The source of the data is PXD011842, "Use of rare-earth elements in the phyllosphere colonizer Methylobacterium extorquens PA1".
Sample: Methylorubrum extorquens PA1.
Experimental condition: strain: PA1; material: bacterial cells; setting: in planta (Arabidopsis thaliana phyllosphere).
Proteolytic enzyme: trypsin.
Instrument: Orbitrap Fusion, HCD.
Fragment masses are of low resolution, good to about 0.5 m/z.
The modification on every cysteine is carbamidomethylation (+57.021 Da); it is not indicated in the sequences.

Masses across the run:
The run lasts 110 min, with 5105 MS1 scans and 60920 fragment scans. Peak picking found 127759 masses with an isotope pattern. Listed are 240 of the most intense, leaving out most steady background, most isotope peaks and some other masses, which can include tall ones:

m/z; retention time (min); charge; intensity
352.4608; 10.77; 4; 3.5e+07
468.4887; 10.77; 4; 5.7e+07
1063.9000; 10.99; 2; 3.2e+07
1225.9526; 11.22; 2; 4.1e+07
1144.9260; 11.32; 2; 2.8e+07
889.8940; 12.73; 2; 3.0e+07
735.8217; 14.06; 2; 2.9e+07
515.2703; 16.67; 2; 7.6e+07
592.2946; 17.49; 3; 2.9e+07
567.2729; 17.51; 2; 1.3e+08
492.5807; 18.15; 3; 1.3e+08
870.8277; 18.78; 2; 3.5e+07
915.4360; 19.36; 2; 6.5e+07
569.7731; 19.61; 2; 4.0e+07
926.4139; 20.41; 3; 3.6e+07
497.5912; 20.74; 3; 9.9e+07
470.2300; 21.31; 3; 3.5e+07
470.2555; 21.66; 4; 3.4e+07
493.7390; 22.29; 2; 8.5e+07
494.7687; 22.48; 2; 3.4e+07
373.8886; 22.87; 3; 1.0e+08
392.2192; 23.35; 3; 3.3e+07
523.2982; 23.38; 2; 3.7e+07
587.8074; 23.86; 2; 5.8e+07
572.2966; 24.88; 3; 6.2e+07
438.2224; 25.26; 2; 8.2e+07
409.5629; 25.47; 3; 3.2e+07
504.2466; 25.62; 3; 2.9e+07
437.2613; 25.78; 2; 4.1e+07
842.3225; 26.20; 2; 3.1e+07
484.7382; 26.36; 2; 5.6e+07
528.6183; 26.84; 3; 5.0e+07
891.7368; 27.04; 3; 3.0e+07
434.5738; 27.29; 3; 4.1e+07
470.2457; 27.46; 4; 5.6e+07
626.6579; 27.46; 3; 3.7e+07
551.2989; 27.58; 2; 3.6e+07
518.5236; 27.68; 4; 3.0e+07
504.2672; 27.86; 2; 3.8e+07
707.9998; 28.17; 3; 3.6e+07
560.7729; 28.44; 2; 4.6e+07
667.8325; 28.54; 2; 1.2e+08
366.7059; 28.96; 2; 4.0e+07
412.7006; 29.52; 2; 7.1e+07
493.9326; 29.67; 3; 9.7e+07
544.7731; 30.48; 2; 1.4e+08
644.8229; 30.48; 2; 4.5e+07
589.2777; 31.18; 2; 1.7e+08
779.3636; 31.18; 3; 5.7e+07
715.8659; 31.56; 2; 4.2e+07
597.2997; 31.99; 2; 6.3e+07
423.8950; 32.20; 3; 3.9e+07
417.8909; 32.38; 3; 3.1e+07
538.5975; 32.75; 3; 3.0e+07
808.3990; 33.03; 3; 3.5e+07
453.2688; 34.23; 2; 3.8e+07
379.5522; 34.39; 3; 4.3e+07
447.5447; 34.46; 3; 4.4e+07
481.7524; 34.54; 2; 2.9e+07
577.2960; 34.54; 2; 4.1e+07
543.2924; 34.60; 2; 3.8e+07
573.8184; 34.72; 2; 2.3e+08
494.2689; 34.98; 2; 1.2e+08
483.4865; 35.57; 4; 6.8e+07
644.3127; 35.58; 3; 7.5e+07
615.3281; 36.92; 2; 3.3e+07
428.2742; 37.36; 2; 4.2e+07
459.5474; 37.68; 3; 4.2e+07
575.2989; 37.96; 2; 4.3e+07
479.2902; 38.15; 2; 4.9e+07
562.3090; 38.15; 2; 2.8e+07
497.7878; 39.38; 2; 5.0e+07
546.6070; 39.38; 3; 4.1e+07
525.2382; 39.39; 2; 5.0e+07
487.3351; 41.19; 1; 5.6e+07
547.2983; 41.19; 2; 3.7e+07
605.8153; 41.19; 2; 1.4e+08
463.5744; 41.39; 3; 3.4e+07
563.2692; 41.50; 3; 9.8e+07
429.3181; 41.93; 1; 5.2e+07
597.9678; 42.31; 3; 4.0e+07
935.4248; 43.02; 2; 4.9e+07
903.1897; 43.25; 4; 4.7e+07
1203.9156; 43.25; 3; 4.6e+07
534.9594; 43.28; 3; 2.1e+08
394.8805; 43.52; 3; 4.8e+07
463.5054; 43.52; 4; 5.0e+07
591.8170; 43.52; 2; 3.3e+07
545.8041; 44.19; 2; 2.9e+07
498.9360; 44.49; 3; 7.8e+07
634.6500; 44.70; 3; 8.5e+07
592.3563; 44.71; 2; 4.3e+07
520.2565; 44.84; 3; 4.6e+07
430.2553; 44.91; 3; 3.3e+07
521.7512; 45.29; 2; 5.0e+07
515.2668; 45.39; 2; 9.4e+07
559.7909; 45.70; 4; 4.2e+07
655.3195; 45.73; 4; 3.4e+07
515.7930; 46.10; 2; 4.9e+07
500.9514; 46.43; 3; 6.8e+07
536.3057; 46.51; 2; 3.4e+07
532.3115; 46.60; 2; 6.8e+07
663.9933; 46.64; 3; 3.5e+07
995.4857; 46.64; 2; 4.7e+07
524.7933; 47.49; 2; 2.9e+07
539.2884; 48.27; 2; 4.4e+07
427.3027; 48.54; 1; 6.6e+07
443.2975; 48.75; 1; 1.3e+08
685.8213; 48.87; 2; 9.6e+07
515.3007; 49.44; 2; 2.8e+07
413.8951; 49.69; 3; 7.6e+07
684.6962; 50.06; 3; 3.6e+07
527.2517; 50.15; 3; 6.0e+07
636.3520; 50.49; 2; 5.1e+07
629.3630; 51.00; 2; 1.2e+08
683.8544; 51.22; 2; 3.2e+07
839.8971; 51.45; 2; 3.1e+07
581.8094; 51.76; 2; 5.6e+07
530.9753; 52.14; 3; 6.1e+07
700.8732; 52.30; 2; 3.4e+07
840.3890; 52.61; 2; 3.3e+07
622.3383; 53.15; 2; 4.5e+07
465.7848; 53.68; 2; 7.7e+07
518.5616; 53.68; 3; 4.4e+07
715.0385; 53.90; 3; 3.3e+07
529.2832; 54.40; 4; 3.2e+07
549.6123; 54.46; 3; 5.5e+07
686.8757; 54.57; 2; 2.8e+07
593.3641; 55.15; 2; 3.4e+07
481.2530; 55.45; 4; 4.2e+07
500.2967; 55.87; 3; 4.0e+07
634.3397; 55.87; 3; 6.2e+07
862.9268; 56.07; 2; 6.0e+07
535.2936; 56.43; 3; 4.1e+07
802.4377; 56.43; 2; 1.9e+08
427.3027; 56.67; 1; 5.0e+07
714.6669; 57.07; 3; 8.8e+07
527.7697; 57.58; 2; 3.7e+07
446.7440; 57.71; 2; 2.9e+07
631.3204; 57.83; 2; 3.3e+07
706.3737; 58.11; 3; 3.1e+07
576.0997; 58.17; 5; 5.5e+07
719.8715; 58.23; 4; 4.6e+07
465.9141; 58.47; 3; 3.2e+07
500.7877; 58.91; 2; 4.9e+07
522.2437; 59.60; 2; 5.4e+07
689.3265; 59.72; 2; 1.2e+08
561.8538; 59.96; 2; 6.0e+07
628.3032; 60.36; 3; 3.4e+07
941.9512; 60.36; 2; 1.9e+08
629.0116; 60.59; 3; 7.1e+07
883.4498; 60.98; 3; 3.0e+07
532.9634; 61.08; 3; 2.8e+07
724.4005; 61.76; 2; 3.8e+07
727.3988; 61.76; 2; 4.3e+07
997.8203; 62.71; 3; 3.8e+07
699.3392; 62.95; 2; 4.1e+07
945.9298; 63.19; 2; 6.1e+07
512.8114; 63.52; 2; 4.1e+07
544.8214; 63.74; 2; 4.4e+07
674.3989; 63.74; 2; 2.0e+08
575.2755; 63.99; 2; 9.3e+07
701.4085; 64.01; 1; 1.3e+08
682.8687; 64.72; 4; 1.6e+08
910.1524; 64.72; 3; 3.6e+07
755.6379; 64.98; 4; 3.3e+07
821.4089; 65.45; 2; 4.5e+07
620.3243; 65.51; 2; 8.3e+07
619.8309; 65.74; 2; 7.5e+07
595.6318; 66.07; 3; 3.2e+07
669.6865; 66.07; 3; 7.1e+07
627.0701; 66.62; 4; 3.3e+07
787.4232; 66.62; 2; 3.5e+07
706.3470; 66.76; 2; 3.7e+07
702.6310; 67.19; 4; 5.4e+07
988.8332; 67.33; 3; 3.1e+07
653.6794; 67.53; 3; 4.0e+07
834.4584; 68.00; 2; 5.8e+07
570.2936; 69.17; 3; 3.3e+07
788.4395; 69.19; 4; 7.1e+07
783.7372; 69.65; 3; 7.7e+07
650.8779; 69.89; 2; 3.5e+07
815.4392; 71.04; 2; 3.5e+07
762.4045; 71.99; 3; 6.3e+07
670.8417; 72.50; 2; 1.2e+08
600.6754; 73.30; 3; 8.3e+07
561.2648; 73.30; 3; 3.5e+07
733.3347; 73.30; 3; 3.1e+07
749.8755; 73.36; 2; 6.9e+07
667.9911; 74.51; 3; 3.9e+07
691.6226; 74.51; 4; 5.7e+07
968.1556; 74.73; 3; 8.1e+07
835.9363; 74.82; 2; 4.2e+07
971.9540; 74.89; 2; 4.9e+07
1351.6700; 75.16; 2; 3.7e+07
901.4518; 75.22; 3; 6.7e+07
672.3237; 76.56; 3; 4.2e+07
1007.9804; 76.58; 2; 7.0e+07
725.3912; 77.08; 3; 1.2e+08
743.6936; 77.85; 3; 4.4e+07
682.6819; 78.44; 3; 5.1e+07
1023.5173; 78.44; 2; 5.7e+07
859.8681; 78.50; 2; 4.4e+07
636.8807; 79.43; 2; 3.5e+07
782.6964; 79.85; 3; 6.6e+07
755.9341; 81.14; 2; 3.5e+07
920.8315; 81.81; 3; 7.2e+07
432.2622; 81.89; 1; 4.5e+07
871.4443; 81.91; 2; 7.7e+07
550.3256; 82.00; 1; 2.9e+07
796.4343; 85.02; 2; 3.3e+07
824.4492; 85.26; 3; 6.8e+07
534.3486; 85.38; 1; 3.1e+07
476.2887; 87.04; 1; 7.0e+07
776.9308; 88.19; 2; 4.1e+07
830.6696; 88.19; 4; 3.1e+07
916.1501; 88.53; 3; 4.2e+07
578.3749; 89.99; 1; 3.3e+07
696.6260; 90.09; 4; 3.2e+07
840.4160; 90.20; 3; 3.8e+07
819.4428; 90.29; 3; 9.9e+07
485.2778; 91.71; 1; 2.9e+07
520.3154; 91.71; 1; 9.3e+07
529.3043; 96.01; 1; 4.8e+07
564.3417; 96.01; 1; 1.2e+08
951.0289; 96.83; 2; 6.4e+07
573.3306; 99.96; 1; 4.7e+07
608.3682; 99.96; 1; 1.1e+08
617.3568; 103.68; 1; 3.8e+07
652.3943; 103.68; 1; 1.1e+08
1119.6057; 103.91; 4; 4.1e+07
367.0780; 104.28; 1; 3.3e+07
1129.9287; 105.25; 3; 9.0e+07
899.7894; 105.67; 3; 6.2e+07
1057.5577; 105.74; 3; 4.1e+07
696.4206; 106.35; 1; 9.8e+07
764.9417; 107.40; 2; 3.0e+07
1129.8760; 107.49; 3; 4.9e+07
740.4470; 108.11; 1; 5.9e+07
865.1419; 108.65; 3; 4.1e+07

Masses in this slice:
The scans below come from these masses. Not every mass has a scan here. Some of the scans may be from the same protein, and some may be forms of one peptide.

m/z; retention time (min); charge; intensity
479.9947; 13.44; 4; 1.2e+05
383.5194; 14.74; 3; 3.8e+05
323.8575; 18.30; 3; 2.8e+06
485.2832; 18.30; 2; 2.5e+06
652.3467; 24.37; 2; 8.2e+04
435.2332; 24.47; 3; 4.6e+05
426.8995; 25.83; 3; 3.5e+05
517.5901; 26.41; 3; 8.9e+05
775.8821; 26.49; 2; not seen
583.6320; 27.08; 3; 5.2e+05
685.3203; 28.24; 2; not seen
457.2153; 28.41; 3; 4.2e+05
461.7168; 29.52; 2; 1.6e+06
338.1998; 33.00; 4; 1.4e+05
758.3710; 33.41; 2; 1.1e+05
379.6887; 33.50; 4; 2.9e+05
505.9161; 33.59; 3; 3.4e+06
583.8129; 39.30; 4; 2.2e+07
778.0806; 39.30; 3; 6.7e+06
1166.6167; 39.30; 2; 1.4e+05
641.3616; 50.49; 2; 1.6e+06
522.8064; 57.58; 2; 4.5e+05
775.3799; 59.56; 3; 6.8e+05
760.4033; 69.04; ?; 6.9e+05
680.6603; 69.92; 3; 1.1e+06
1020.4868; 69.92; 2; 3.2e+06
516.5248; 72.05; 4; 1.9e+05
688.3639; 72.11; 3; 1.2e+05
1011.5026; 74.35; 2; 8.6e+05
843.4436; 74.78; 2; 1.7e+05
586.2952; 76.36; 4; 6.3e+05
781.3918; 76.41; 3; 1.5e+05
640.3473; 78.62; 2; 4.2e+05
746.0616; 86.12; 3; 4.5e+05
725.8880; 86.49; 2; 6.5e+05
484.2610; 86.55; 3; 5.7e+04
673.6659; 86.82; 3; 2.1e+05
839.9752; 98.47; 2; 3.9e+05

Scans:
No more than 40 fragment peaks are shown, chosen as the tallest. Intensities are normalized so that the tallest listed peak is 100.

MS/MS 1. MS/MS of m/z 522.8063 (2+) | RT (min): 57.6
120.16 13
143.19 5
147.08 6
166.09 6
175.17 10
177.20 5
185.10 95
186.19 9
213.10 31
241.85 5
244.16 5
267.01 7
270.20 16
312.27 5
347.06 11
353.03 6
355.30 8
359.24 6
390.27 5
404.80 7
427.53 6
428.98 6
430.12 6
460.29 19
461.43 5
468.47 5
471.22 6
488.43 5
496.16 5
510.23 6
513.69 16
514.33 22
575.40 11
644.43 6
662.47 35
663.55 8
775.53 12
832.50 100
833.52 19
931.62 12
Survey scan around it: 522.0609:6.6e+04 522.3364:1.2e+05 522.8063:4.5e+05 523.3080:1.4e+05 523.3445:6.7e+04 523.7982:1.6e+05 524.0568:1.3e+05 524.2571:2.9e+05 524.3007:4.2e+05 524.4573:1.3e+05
First choice: LVGLSDLATR (secure, 99%)
From: ABC transporter ATP-binding protein (KEC54_25250, A0AAX3WDM7, Methylorubrum extorquens)
Peaks accounted for:
832.50,y8
185.10,a2
662.47,y6
213.10,b2
460.29,y4
833.52,y8+i
513.69,precursor-18^2
270.20,b3
931.62,y9
775.53,y7
347.06,y3
575.40,y5
175.17,y1
663.55,y6+i
355.30,a4
644.43,y6-18
461.43,y4+i

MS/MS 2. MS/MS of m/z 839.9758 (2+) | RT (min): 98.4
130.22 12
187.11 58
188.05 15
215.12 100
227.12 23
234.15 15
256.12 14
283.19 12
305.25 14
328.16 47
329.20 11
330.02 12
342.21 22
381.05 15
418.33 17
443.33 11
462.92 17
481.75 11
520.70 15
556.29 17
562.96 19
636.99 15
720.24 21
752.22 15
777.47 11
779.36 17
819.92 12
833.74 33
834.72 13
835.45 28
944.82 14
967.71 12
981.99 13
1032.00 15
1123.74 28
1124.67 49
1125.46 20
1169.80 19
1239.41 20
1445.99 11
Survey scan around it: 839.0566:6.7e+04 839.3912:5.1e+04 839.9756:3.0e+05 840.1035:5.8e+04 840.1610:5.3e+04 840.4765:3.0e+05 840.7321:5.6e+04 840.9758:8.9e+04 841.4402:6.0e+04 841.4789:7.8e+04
First choice: TLILDPGQFYILASK (probable, 90%)
From: 2'-deoxycytidine 5'-triphosphate deaminase (KEC54_01770, A0AAX3WFS5, Methylorubrum extorquens)
Peaks accounted for:
215.12,b2
187.11,a2
328.16,b3
1123.74,y10
418.33,y4
556.29,b5
234.15,y2
305.25,y3

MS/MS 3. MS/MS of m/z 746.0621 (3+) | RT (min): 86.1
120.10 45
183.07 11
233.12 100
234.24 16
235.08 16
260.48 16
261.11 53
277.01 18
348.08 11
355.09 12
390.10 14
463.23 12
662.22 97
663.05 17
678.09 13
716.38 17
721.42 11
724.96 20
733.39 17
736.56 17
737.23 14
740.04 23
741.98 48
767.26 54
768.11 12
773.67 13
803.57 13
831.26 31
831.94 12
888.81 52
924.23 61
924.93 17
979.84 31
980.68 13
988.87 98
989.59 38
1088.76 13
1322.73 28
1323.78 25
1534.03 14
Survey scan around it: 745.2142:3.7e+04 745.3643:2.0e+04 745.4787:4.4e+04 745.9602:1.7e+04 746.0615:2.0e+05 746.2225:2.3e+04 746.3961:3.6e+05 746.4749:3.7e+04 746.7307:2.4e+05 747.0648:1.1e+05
First choice: LFEADGAPLPHDLSPMALTLK (probable, 90%)
From: PAS domain-containing protein (BK022_19730, A0A1S1NXA1, Methylorubrum extorquens)
Peaks accounted for:
233.12,a2
988.87,y19^2 or b19^2
662.22,y12^2
924.23,y18^2
767.26,y14^2
261.11,b2
888.81,y17^2
120.10,F immonium
831.26,y16^2
1322.73,y12
1323.78,y12+i
740.04,precursor-18^3
260.48,y2
390.10,b3
773.67,y7
1088.76,y10

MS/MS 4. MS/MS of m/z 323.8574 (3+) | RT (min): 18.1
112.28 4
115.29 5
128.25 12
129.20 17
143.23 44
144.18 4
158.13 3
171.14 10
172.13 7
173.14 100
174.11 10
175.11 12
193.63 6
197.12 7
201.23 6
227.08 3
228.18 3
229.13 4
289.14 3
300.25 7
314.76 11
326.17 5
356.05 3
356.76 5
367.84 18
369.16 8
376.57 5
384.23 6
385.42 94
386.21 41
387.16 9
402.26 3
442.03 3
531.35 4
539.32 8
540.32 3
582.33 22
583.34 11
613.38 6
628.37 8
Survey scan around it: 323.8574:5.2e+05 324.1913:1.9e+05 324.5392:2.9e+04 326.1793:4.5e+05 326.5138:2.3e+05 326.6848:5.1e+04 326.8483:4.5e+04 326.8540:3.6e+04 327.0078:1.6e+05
First choice: SIGLGRPGGR (secure, 99%)
From: MucR family transcriptional regulator (BK022_02285, A0A1S1PA01, Methylorubrum extorquens)
Peaks accounted for:
173.14,a2
385.42,y8^2
582.33,y6-17
175.11,y1
583.34,y6-17+i
300.25,y6^2
201.23,b2
356.76,y7^2
289.14,y3
442.03,y9^2
158.13,y1-17

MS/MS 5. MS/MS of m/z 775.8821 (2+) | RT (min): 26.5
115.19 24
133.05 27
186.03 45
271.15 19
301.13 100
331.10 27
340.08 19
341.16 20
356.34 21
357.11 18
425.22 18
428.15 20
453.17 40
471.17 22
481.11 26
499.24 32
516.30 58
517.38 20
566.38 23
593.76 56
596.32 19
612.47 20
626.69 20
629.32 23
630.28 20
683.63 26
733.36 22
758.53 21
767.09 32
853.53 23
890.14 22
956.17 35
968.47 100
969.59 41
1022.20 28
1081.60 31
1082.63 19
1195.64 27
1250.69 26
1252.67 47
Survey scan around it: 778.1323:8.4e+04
First choice: GGALGNIDEQTGHPGK (secure, 99%)
From: Uncharacterized protein (KEC54_20265, A0AAX3WBX0, Methylorubrum extorquens)
Peaks accounted for:
968.47,y9
301.13,y3
1252.67,y12
186.03,b3
969.59,y9+i
767.09,precursor-18^2
1081.60,y10
1195.64,y11
683.63,y13^2
1250.69,b13
115.19,b2
566.38,b7-17
853.53,y8
356.34,b5
271.15,a4
1082.63,y10+i
596.32,y6

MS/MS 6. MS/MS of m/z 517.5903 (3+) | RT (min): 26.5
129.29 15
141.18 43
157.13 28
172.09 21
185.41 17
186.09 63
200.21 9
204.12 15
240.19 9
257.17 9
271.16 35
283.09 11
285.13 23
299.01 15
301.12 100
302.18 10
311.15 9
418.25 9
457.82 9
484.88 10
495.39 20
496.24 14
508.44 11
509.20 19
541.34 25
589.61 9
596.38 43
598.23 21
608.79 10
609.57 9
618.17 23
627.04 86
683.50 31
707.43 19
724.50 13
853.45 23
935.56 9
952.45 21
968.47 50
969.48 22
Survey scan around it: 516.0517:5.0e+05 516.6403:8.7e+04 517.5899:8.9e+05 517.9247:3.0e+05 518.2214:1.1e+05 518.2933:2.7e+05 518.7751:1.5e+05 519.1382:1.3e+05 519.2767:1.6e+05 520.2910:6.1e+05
The same neutral mass as scan 5, at another charge and at about the same time. The peaks in common include scan 5's b3, y3, y6, y8, y9 and y13^2.
First choice: GGALGNIDEQTGHPGK (secure, 99%)
From: Uncharacterized protein (KEC54_20265, A0AAX3WBX0, Methylorubrum extorquens)
Peaks accounted for:
301.12,y3
627.04,y12^2
186.09,b3
968.47,y9
596.38,y6
271.16,a4
683.50,y13^2
541.34,y10^2
853.45,y8
969.48,y9+i
598.23,y11^2
495.39,y5
707.43,y7-17
204.12,y2
724.50,y7
484.88,y9^2
418.25,y8-18^2 or y12^3

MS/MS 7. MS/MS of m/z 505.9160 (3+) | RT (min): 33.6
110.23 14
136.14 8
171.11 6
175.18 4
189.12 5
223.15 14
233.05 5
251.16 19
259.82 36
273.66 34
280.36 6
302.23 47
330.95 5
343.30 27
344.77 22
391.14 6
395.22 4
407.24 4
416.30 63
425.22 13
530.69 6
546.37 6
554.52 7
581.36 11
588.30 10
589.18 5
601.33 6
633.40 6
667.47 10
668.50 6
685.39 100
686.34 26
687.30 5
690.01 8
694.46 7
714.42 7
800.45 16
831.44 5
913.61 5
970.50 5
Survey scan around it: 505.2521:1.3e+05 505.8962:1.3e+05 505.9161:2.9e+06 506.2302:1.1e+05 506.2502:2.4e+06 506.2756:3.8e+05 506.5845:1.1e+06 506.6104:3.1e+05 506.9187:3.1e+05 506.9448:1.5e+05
First choice: HLGTHGLDPYSYR (secure, 99%)
From: MucR family transcriptional regulator (BK022_02285, A0A1S1PA01, Methylorubrum extorquens)
Peaks accounted for:
685.39,y5
416.30,b8^2
302.23,b6^2
273.66,b5^2
343.30,y5^2
686.34,y5+i
251.16,b2
800.45,y6
110.23,H immonium
223.15,a2
425.22,y3
588.30,y4
690.01,y12^2
136.14,Y immonium
554.52,y9^2
633.40,y11^2
831.44,b8
970.50,y8
913.61,y7
175.18,y1

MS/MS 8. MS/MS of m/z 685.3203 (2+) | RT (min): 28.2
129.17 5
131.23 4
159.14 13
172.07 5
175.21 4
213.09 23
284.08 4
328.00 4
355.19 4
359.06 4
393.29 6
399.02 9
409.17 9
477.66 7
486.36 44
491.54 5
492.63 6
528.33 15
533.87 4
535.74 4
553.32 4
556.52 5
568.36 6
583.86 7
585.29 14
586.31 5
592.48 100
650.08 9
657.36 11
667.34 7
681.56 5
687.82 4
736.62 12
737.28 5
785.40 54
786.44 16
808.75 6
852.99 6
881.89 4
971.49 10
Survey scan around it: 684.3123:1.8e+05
First choice: ADPDWPCPQRK (secure, 99%)
From: Uncharacterized protein (BK022_10095, A0A1S1P7Y0, Methylorubrum extorquens)
Peaks accounted for:
592.48,y9^2
785.40,y6
486.36,y7^2
786.44,y6+i
528.33,y4
585.29,b5
159.14,W immonium
971.49,y7
399.02,b4
650.08,y10^2
393.29,y6^2
129.17,y1-18
586.31,b5+i
284.08,b3

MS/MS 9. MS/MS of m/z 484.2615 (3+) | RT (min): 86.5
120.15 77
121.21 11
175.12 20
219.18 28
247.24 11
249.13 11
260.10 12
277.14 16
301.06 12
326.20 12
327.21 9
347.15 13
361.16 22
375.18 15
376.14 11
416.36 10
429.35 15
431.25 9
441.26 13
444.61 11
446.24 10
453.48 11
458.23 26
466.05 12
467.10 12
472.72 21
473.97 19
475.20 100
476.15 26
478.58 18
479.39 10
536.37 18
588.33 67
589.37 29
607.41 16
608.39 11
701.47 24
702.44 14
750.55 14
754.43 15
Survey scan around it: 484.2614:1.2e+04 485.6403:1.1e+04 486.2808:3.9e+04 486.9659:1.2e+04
First choice: VFAGVFEIINGER (secure, 99%)
From: Uncharacterized protein (BK022_10095, A0A1S1P7Y0, Methylorubrum extorquens)
Peaks accounted for:
475.20,y4
120.15,F immonium
588.33,y5
589.37,y5+i
219.18,a2
458.23,y4-17
476.15,y4+i
701.47,y6
361.16,y3
175.12,y1
478.58,precursor-18^3
375.18,b4
702.44,y6+i
347.15,a4
247.24,b2
446.24,a5

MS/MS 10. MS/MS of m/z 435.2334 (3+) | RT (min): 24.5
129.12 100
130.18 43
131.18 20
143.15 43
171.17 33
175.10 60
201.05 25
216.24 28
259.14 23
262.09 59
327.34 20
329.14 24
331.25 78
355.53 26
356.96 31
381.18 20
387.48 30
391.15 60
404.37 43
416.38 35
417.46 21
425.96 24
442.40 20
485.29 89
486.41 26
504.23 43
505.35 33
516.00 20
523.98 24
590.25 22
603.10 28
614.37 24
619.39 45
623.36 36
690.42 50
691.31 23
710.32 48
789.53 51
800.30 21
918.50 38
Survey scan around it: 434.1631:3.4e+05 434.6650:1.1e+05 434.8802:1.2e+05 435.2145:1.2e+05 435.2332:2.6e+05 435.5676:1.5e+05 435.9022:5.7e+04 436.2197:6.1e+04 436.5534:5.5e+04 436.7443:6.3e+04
First choice: VASKEVADLESR (secure, 99%)
From: Uncharacterized protein (BK022_10095, A0A1S1P7Y0, Methylorubrum extorquens)
Peaks accounted for:
175.10,y1
391.15,y3
262.09,y2
789.53,y7
690.42,y6
619.39,y5
504.23,y4
143.15,a2
918.50,y8
171.17,b2
603.10,y11^2
523.98,y9^2
614.37,b6
691.31,y6+i
800.30,b8

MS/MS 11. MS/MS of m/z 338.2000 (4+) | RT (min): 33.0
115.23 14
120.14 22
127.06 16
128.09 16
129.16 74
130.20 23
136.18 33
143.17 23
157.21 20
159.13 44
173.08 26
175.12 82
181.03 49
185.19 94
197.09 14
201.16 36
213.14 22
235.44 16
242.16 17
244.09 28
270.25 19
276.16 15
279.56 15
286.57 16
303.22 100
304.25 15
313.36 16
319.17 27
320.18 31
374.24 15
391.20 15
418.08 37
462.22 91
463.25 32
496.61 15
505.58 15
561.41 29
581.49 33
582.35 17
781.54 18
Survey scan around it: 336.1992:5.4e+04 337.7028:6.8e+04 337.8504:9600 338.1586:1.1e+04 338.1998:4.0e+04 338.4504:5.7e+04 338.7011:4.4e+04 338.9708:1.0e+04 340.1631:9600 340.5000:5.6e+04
First choice: VLKDLSLYDKR (secure, 99%)
From: Putative ABC transporter, ATPase (TK0001_6081, A0A2N9AZ95, Methylorubrum extorquens)
Peaks accounted for:
303.22,y2
185.19,a2
175.12,y1
418.08,y3
136.18,Y immonium
581.49,y4
213.14,b2
157.21,y1-18
781.54,y6
582.35,y4+i
313.36,a3
391.20,y6^2
276.16,b5-18^2
505.58,y8^2

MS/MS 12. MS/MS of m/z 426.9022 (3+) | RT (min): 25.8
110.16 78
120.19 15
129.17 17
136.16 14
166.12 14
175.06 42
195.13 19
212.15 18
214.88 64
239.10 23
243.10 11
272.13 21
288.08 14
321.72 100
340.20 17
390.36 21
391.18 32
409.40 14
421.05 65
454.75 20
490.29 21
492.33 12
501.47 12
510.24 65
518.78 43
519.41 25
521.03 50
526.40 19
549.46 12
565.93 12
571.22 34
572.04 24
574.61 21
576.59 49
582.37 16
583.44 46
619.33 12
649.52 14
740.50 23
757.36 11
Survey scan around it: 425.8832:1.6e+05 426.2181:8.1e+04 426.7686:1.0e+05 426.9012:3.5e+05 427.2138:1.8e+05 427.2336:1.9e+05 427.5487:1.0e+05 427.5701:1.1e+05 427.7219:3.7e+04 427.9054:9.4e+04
First choice: HTGLIDVDRPR (secure, 99%)
From: 2'-deoxycytidine 5'-triphosphate deaminase (KEC54_01770, A0AAX3WFS5, Methylorubrum extorquens)
Peaks accounted for:
321.72,y5^2
110.16,H immonium
421.05,precursor-18^3
214.88,y5^3 or y3^2
521.03,y9^2
175.06,y1
571.22,y10^2
391.18,b4-18
239.10,b2
272.13,y2
120.19,b2^2
619.33,b6-18
492.33,y8^2
757.36,y6

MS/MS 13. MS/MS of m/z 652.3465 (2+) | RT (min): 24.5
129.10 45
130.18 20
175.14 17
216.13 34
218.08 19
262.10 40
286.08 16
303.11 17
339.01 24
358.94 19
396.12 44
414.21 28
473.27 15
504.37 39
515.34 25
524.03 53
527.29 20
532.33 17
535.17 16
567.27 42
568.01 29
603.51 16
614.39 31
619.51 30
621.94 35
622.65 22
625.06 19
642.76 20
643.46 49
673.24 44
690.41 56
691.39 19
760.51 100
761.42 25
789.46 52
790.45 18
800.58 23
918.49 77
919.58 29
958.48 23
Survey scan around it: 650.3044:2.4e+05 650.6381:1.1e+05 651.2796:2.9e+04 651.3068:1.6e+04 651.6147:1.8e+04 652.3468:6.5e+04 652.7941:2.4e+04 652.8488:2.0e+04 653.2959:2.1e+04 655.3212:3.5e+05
Same neutral mass as scan 10, at another charge and at about the same time. The peaks in common include that scan's y1, y2, y4, y5, y6, y7, y8 and y9^2.
First choice: VASKEVADLESR (secure, 99%)
From: Uncharacterized protein (BK022_10095, A0A1S1P7Y0, Methylorubrum extorquens)
Peaks accounted for:
918.49,y8
690.41,y6
524.03,y9^2
789.46,y7
643.46,precursor-18^2
567.27,y10^2
262.10,y2
504.37,y4
614.39,b6
619.51,y5
919.58,y8+i
515.34,b5
800.58,b8
691.39,y6+i
790.45,y7+i
175.14,y1

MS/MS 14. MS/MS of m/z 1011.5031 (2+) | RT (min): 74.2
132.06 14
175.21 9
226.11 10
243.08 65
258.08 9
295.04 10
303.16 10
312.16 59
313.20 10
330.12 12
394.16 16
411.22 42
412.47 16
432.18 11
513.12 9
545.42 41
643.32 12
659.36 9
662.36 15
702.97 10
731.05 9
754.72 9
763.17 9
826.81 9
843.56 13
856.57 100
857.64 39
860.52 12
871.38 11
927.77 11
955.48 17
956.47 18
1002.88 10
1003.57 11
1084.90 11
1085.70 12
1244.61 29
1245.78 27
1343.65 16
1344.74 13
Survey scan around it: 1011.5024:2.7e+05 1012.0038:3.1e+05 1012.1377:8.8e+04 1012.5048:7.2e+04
First choice: NQSVSYVCEVPTILEQR (secure, 99%)
From: Uncharacterized protein (BK022_10095, A0A1S1P7Y0, Methylorubrum extorquens)
Peaks accounted for:
856.57,y7
243.08,b2
312.16,b3-18
411.22,b4-18
545.42,y4
857.64,y7+i
1244.61,y10
1245.78,y10+i
955.48,y8
1343.65,y11
662.36,b6-17
1344.74,y11+i
330.12,b3
432.18,y3
303.16,y2
226.11,b2-17
175.21,y1

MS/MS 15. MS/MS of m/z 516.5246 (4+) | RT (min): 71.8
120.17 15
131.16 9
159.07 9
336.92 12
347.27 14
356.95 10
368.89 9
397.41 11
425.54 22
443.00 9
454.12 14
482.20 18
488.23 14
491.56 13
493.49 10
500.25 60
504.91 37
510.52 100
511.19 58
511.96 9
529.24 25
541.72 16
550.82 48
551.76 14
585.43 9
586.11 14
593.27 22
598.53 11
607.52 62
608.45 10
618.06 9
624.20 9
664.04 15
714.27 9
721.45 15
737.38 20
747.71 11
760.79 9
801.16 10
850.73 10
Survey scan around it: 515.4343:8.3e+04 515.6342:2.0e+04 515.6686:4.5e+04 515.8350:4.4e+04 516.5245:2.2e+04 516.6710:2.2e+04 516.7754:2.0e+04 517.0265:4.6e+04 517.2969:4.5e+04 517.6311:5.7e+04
First choice: RTELREVDTLLDEFAQK (probable, 90%)
From: Uncharacterized protein (BK022_10095, A0A1S1P7Y0, Methylorubrum extorquens)
Peaks accounted for:
607.52,b10^2
500.25,b4 or b8^2
550.82,b9^2
737.38,y6
482.20,y8^2 or b4-18
664.04,b11^2
721.45,b12^2
120.17,F immonium
598.53,b10-18^2
493.49,y4
443.00,b7^2 or b11^3

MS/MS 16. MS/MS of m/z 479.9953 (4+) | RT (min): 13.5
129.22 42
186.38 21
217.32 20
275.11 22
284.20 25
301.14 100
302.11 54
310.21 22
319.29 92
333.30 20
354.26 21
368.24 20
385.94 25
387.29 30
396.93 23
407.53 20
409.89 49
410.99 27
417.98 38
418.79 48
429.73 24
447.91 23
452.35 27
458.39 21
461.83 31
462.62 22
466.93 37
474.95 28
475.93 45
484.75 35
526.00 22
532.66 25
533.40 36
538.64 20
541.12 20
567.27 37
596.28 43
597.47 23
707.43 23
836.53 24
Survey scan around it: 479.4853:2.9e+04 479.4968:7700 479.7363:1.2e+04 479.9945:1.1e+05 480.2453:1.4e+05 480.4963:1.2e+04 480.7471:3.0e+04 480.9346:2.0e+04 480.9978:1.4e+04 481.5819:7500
Relative to scan 6, this peptide measures about 366.20 Da heavier. Shared peaks include scan 6's y3, y6, y9^2 and y10^2.
First choice: THKGGALGNIDEQTGHPGK (probable, 90%)
From: Uncharacterized protein (KEC54_20265, A0AAX3WBX0, Methylorubrum extorquens)
Peaks accounted for:
301.14,y3
409.89,b9-18^2
418.79,b9^2
596.28,y6
129.22,y1-18
484.75,y9^2
284.20,y3-17
836.53,b9
541.12,y10^2
333.30,b7^2

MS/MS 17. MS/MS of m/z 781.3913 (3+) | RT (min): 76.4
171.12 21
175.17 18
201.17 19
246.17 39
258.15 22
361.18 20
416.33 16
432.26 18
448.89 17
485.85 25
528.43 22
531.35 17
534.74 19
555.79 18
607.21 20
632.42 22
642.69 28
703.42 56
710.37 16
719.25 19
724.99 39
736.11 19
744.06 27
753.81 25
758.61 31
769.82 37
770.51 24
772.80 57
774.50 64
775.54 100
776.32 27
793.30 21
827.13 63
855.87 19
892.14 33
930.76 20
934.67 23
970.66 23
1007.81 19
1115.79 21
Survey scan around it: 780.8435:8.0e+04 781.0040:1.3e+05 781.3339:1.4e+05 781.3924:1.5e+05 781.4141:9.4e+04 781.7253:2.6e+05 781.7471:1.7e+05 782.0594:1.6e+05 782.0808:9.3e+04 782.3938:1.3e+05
First choice: LGTGFDVHAFTEGDHVWLGGVK (probable, 90%)
From: Bifunctional enzyme IspD/IspF (ispDF, A0AAX3WBI1, Methylorubrum extorquens)
Peaks accounted for:
775.54,precursor-18^3
827.13,y15^2
246.17,y2
758.61,y14^2 or y7
744.06,y21^3
793.30,b15^2
171.12,b2
1007.81,y18^2

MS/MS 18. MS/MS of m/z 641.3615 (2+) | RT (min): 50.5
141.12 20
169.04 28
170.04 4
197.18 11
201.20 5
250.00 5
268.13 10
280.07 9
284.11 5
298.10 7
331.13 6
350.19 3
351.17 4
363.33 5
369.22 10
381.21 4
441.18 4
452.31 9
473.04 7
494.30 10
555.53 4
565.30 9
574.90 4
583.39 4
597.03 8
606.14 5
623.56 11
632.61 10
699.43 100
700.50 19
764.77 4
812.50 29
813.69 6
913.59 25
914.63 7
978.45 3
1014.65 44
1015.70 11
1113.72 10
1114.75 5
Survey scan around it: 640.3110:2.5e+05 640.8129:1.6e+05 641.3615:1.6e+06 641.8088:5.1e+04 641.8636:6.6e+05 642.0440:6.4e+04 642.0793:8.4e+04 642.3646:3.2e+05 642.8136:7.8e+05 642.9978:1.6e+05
First choice: APVTTLPENLAR (secure, 99%)
From: Putative ABC transporter, ATPase (TK0001_6081, A0A2N9AZ95, Methylorubrum extorquens)
Peaks accounted for:
699.43,y6
1014.65,y9
812.50,y7
169.04,b2
913.59,y8
141.12,a2
700.50,y6+i
1015.70,y9+i
268.13,b3
1113.72,y10
369.22,b4
632.61,precursor-18^2
565.30,b6-18
452.31,b5-18
597.03,y11-18^2
914.63,y8+i
813.69,y7+i
250.00,b3-18
606.14,y11^2
1114.75,y10+i
351.17,b4-18
583.39,b6
555.53,a6
350.19,y6^2

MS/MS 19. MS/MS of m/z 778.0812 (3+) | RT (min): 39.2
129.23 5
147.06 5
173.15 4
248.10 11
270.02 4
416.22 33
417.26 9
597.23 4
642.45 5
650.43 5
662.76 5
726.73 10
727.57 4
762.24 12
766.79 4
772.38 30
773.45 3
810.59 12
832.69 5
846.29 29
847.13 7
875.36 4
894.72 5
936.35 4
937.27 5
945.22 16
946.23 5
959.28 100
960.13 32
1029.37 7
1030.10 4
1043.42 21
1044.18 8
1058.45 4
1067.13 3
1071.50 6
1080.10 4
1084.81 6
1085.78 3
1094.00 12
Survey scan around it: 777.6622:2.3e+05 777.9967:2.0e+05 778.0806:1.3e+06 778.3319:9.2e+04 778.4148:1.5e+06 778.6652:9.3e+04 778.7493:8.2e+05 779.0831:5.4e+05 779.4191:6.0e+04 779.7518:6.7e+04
First choice: SIGLGRPGGRIEEEAPAPEPATK (probable, 90%)
From: MucR family transcriptional regulator (BK022_02285, A0A1S1PA01, Methylorubrum extorquens)
Peaks accounted for:
959.28,b19^2
416.22,y4
772.38,precursor-18^3
846.29,b17^2
1043.42,b21^2
1094.00,b22^2
810.59,b16^2
762.24,b15^2
248.10,y2
726.73,b14^2
417.26,y4+i
147.06,y1
894.72,b18^2
642.45,y6
597.23,b12^2
173.15,a2

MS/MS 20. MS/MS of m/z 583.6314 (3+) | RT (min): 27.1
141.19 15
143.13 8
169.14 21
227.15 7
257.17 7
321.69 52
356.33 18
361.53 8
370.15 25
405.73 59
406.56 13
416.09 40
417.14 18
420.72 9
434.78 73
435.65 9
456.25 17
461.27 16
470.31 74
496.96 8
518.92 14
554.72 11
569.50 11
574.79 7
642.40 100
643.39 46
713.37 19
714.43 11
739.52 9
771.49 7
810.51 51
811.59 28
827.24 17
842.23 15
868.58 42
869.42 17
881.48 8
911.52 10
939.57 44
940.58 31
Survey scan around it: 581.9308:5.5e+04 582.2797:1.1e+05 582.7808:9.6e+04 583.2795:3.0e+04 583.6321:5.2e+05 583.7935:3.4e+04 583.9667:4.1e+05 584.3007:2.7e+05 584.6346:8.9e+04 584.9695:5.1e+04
Relative to scan 19, the neutral mass is about 583.35 Da lighter. Shared peaks include scan 19's y4 and y6. Moved by the same mass, divided by the ion's charge: scan 19's b14^2 to 434.78 (b8^2 here), b15^2 to 470.31 (b9^2 here), b16^2 to 518.92 (b10^2 here), b17^2 to 554.72 (b11^2 here).
First choice: PGGRIEEEAPAPEPATK (probable, 90%)
From: MucR family transcriptional regulator (BK022_02285, A0A1S1PA01, Methylorubrum extorquens)
Peaks accounted for:
642.40,y6
470.31,b9^2
434.78,b8^2
405.73,y8^2
321.69,y6^2
810.51,y8
643.39,y6+i
939.57,b9
868.58,b8
416.09,y4
940.58,b9+i
811.59,y8+i
370.15,b7^2
713.37,y7
869.42,b8+i
461.27,b9-18^2
518.92,b10^2
714.43,y7+i
554.72,b11^2
739.52,b7
496.96,y10-18^2
881.48,y9

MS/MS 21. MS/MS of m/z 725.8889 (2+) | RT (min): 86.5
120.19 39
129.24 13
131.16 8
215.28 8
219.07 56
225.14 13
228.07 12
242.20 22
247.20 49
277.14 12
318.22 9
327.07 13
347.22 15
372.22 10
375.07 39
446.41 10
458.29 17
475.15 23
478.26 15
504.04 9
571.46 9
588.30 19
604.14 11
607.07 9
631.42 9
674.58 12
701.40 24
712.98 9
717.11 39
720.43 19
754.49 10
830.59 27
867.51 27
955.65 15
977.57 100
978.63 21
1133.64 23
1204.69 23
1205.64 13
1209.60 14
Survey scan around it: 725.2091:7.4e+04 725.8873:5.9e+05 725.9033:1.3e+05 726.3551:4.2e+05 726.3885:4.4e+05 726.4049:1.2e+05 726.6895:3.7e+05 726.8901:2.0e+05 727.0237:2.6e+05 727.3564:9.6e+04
Same neutral mass as scan 9, in a different charge state and at about the same time. Shared peaks include that scan's b2, b4, y4, y5 and y6.
First choice: VFAGVFEIINGER (secure, 99%)
From: Uncharacterized protein (BK022_10095, A0A1S1P7Y0, Methylorubrum extorquens)
Peaks accounted for:
977.57,y8
219.07,a2
247.20,b2
120.19,F immonium
375.07,b4
717.11,precursor-18^2
830.59,y7
701.40,y6
1204.69,y11
1133.64,y10
475.15,y4
978.63,y8+i
588.30,y5
458.29,y4-17
347.22,a4
1205.64,y11+i
446.41,a5
318.22,b3

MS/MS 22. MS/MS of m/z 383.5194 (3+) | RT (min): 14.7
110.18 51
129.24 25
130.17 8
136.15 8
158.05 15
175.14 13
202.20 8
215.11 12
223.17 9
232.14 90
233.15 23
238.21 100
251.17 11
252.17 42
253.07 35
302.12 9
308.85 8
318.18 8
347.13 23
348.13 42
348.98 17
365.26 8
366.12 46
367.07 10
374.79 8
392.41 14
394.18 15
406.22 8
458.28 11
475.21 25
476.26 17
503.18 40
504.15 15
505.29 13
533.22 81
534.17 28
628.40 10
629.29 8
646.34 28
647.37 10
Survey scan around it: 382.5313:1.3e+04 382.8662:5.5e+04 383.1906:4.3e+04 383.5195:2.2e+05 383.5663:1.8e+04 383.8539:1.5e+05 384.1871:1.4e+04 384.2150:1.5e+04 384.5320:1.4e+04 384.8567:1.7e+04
First choice: HDLHLGEDGR (secure, 99%)
From: Putative ABC transporter, ATPase (TK0001_6081, A0A2N9AZ95, Methylorubrum extorquens)
Peaks accounted for:
232.14,y2
533.22,y5
110.18,H immonium
366.12,b3
252.17,b4^2
348.13,b3-18
503.18,b4
534.17,y5+i
646.34,y6
475.21,a4
347.13,y3
158.05,y1-17
504.15,b4+i
392.41,y7^2
175.14,y1
215.11,y2-17
367.07,b3+i
647.37,y6+i
308.85,b5^2

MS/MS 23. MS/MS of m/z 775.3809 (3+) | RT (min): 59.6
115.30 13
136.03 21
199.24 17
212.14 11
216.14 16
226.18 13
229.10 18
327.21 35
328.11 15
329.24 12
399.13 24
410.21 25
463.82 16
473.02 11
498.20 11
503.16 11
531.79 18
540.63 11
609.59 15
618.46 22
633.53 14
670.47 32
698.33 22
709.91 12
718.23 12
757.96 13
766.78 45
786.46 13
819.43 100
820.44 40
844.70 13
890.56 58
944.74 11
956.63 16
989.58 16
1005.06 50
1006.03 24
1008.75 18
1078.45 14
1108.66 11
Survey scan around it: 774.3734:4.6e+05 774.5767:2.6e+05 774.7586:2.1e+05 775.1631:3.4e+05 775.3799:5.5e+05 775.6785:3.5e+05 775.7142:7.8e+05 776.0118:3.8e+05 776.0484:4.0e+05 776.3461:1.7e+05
First choice: QRYGLPNDYPMVAPNYAAQR (probable, 90%)
From: MucR family transcriptional regulator (BK022_02285, A0A1S1PA01, Methylorubrum extorquens)
Peaks accounted for:
819.43,y7
890.56,y8
820.44,y7+i
410.21,y7^2
618.46,b5
136.03,Y immonium
989.58,y9
609.59,y11^2
718.23,b12^2
473.02,b8^2

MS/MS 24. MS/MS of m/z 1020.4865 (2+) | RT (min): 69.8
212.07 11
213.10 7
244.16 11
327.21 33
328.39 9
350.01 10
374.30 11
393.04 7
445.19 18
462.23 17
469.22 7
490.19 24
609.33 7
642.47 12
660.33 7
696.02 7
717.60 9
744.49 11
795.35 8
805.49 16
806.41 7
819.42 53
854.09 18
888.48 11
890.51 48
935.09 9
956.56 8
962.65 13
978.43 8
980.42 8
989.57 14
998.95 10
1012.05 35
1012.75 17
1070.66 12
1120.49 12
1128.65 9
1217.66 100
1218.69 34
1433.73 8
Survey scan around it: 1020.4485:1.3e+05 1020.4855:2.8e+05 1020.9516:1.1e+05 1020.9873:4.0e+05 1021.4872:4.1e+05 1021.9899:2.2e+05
Relative to scan 23, this peptide measures about 284.16 Da lighter. The peaks in common include scan 23's y7, y8, y9 and y11^2.
First choice: YGLPNDYPMVAPNYAAQR (secure, 99%)
From: MucR family transcriptional regulator (BK022_02285, A0A1S1PA01, Methylorubrum extorquens)
Peaks accounted for:
1217.66,y11
819.42,y7
890.51,y8
1218.69,y11+i
854.09,y15^2
445.19,y4
805.49,b7-18 or y14^2
989.57,y9
642.47,b6-18
1120.49,y10
374.30,y3
795.35,a7
660.33,b6
609.33,y11^2

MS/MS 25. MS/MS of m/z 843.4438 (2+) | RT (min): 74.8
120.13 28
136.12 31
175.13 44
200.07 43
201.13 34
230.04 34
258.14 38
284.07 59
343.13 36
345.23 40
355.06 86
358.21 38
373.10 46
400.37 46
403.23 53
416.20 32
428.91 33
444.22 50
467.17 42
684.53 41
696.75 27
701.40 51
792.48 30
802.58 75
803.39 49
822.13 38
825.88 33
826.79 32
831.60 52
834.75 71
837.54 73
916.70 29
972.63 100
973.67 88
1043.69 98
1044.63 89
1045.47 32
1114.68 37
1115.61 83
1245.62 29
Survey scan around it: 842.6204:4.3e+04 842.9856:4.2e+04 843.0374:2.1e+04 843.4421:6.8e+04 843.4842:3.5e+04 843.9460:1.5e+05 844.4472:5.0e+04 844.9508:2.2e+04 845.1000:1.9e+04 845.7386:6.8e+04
First choice: DVSAAQAAGLTNAIIDR (secure, 99%)
From: Gamma-glutamyl phosphate reductase (proA, A9W6Q2, Methylorubrum extorquens)
Peaks accounted for:
972.63,y9
1043.69,y10
802.58,y7
834.75,precursor-18^2
284.07,b3-18
403.23,y3
701.40,y6
444.22,b5
803.39,y7+i
373.10,b4
175.13,y1
345.23,a4
1114.68,y11
416.20,a5

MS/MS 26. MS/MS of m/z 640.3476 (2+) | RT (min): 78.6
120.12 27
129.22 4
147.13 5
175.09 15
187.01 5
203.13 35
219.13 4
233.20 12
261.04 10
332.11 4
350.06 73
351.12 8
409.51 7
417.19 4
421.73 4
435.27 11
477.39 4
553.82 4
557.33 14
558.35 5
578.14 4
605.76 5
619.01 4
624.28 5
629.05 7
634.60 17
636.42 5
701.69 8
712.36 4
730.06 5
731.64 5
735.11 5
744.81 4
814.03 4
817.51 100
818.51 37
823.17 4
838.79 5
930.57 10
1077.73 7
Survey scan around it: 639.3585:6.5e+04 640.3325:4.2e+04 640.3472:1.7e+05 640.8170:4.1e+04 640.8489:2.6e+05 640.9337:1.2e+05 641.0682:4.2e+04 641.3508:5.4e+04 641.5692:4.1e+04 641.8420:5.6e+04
First choice: MAFLPYPTALR (secure, 99%)
From: PAS domain-containing protein (BK022_19730, A0A1S1NXA1, Methylorubrum extorquens)
Peaks accounted for:
817.51,y7
350.06,b3
818.51,y7+i
203.13,b2
120.12,F immonium
175.09,a2 or y1
557.33,y5
435.27,a4
930.57,y8
351.12,b3+i
409.51,y7^2
1077.73,y9
558.35,y5+i
332.11,b3-18

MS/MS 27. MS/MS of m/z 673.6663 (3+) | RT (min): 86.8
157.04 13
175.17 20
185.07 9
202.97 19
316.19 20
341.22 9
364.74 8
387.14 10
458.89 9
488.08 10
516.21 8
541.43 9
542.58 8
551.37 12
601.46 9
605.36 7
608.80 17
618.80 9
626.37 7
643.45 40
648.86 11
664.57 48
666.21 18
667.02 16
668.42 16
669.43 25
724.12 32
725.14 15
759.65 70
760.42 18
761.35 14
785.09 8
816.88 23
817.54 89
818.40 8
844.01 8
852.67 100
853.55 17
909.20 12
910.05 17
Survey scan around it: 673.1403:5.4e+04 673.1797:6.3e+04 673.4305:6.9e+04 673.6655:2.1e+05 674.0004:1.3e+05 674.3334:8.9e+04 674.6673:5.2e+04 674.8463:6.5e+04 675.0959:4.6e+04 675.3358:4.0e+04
First choice: SDLADADDLETLMAGIGRR (secure, 99%)
From: Gamma-glutamyl phosphate reductase (proA, A9W6Q2, Methylorubrum extorquens)
Peaks accounted for:
852.67,y16^2
759.65,y14^2
724.12,y13^2
316.19,b3
175.17,y1
202.97,b2
666.21,y12^2
608.80,y11^2
157.04,y1-18
909.20,y17^2
488.08,y9^2
387.14,b4
458.89,b9^2
541.43,y5-17
185.07,b2-18

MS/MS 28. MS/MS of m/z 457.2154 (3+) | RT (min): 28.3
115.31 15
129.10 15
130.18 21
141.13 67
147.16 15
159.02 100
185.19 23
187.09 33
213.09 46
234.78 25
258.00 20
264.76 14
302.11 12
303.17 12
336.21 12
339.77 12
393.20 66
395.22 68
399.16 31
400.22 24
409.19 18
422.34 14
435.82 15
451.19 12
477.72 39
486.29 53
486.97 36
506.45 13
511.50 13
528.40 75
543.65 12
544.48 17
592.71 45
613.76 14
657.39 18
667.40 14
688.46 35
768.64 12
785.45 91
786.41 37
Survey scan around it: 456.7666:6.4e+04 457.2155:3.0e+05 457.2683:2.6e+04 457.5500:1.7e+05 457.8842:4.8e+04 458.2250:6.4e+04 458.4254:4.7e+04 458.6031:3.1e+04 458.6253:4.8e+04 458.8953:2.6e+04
Same neutral mass as scan 8, in a different charge state and at about the same time. Shared peaks include that scan's b4, y4, y6, y6^2, y7^2 and y9^2.
First choice: ADPDWPCPQRK (secure, 99%)
From: Uncharacterized protein (BK022_10095, A0A1S1P7Y0, Methylorubrum extorquens)
Peaks accounted for:
785.45,y6
528.40,y4
395.22,y9^3
393.20,y6^2
486.29,y7^2
592.71,y9^2
786.41,y6+i
688.46,y5
187.09,b2
399.16,b4
130.18,y1-17
147.16,y1
129.10,y1-18
264.76,y4^2
543.65,y8^2

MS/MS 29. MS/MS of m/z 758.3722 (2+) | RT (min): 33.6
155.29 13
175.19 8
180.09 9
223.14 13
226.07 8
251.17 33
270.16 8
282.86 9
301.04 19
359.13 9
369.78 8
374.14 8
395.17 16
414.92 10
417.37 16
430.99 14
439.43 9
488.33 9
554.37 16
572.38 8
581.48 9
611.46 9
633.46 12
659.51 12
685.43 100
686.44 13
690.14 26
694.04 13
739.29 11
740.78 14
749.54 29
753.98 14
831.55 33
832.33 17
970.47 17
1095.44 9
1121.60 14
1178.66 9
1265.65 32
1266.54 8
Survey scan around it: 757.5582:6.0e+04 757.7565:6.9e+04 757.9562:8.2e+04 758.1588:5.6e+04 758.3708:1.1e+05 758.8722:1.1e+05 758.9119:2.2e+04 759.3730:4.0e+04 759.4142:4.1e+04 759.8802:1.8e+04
Same neutral mass as scan 7, at another charge and at about the same time. The peaks in common include that scan's b2, b8, y1, y5, y8, y9^2, y11^2 and y12^2.
First choice: HLGTHGLDPYSYR (secure, 99%)
From: MucR family transcriptional regulator (BK022_02285, A0A1S1PA01, Methylorubrum extorquens)
Peaks accounted for:
685.43,y5
251.17,b2
831.55,b8
1265.65,y11
749.54,precursor-18^2
690.14,y12^2
970.47,y8
554.37,y9^2
686.44,y5+i
223.14,a2
633.46,y11^2
1178.66,b11
175.19,y1
1266.54,y11+i

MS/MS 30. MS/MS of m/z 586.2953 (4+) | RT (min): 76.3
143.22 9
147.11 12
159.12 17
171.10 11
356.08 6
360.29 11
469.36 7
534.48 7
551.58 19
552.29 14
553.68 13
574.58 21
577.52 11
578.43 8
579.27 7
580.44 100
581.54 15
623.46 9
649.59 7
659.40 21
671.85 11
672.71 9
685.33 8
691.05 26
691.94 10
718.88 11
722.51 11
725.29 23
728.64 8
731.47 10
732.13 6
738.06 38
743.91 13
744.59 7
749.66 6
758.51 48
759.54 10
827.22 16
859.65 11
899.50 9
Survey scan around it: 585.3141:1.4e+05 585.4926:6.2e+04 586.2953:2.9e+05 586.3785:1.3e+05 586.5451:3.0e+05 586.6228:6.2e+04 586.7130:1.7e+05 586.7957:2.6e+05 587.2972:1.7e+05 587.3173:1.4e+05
First choice: LGTGFDVHAFTEGDHVWLGGVK (secure, 99%)
From: Bifunctional enzyme IspD/IspF (ispDF, A0AAX3WBI1, Methylorubrum extorquens)
Peaks accounted for:
758.51,y7
738.06,y21-18^3 or y21-17^3
691.05,y19^3
659.40,y6
159.12,W immonium
743.91,y21^3
147.11,y1
360.29,y4
171.10,b2
759.54,y7+i
649.59,y12^2
534.48,y10^2

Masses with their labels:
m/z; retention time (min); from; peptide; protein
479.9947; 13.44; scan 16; THKGGALGNIDEQTGHPGK; Uncharacterized protein (A0AAX3WBX0)
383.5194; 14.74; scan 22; HDLHLGEDGR; Putative ABC transporter, ATPase (A0A2N9AZ95)
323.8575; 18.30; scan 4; SIGLGRPGGR; MucR family transcriptional regulator (A0A1S1PA01)
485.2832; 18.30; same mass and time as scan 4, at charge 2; SIGLGRPGGR; MucR family transcriptional regulator (A0A1S1PA01)
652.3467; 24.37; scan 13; VASKEVADLESR; Uncharacterized protein (A0A1S1P7Y0)
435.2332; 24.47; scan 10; VASKEVADLESR; Uncharacterized protein (A0A1S1P7Y0)
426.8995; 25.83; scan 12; HTGLIDVDRPR; 2'-deoxycytidine 5'-triphosphate deaminase (A0AAX3WFS5)
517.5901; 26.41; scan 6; GGALGNIDEQTGHPGK; Uncharacterized protein (A0AAX3WBX0)
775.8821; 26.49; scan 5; GGALGNIDEQTGHPGK; Uncharacterized protein (A0AAX3WBX0)
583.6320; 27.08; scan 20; PGGRIEEEAPAPEPATK; MucR family transcriptional regulator (A0A1S1PA01)
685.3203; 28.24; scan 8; ADPDWPCPQRK; Uncharacterized protein (A0A1S1P7Y0)
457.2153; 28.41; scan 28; ADPDWPCPQRK; Uncharacterized protein (A0A1S1P7Y0)
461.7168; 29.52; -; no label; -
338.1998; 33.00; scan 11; VLKDLSLYDKR; Putative ABC transporter, ATPase (A0A2N9AZ95)
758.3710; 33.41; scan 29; HLGTHGLDPYSYR; MucR family transcriptional regulator (A0A1S1PA01)
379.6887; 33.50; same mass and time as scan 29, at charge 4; HLGTHGLDPYSYR; MucR family transcriptional regulator (A0A1S1PA01)
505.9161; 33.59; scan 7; HLGTHGLDPYSYR; MucR family transcriptional regulator (A0A1S1PA01)
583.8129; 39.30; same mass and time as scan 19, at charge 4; SIGLGRPGGRIEEEAPAPEPATK; MucR family transcriptional regulator (A0A1S1PA01)
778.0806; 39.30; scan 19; SIGLGRPGGRIEEEAPAPEPATK; MucR family transcriptional regulator (A0A1S1PA01)
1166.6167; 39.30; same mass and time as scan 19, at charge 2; SIGLGRPGGRIEEEAPAPEPATK; MucR family transcriptional regulator (A0A1S1PA01)
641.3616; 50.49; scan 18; APVTTLPENLAR; Putative ABC transporter, ATPase (A0A2N9AZ95)
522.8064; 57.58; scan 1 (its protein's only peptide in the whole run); LVGLSDLATR; ABC transporter ATP-binding protein (A0AAX3WDM7) (rests on one peptide)
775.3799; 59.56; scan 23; QRYGLPNDYPMVAPNYAAQR; MucR family transcriptional regulator (A0A1S1PA01)
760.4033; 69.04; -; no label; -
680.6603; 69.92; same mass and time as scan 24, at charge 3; YGLPNDYPMVAPNYAAQR; MucR family transcriptional regulator (A0A1S1PA01)
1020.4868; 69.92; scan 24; YGLPNDYPMVAPNYAAQR; MucR family transcriptional regulator (A0A1S1PA01)
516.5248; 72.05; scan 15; RTELREVDTLLDEFAQK; Uncharacterized protein (A0A1S1P7Y0)
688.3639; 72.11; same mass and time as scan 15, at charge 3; RTELREVDTLLDEFAQK; Uncharacterized protein (A0A1S1P7Y0)
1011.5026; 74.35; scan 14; NQSVSYVCEVPTILEQR; Uncharacterized protein (A0A1S1P7Y0)
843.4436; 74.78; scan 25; DVSAAQAAGLTNAIIDR; proA
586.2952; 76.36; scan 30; LGTGFDVHAFTEGDHVWLGGVK; ispDF
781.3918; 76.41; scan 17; LGTGFDVHAFTEGDHVWLGGVK; ispDF
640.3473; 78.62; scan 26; MAFLPYPTALR; PAS domain-containing protein (A0A1S1NXA1)
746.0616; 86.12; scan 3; LFEADGAPLPHDLSPMALTLK; PAS domain-containing protein (A0A1S1NXA1)
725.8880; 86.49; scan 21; VFAGVFEIINGER; Uncharacterized protein (A0A1S1P7Y0)
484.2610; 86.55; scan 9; VFAGVFEIINGER; Uncharacterized protein (A0A1S1P7Y0)
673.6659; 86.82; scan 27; SDLADADDLETLMAGIGRR; proA
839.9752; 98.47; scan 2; TLILDPGQFYILASK; 2'-deoxycytidine 5'-triphosphate deaminase (A0AAX3WFS5)

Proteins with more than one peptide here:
- Scans 2 and 12: 2 peptides of 2'-deoxycytidine 5'-triphosphate deaminase (KEC54_01770, A0AAX3WFS5, Methylorubrum extorquens). These scans cover residues 220-230 and 248-262 of its 372 residues.
- Scans 3 and 26: 2 peptides of PAS domain-containing protein (BK022_19730, A0A1S1NXA1, Methylorubrum extorquens). These scans cover residues 71-91 and 111-121 of its 169 residues.
- Scans 4, 7, 19, 20, 23, 24 and 29: 6 peptides of MucR family transcriptional regulator (BK022_02285, A0A1S1PA01, Methylorubrum extorquens). These scans cover residues 94-126 and 132-154 of its 162 residues.
- Scans 5, 6 and 16: 2 peptides of Uncharacterized protein (KEC54_20265, A0AAX3WBX0, Methylorubrum extorquens). These scans cover residues 14-32 of its 63 residues.
- Scans 8, 9, 10, 13, 14, 15, 21 and 28: 5 peptides of Uncharacterized protein (BK022_10095, A0A1S1P7Y0, Methylorubrum extorquens). These scans cover residues 28-38, 76-92, 105-117, 159-170 and 182-198 of its 210 residues.
- Scans 11, 18 and 22: 3 peptides of Putative ABC transporter, ATPase (TK0001_6081, A0A2N9AZ95, Methylorubrum extorquens). These scans cover residues 118-128 and 236-257 of its 308 residues.
- Scans 25 and 27: 2 peptides of Gamma-glutamyl phosphate reductase (proA, A9W6Q2, Methylorubrum extorquens). These scans cover residues 8-26 and 67-83 of its 432 residues.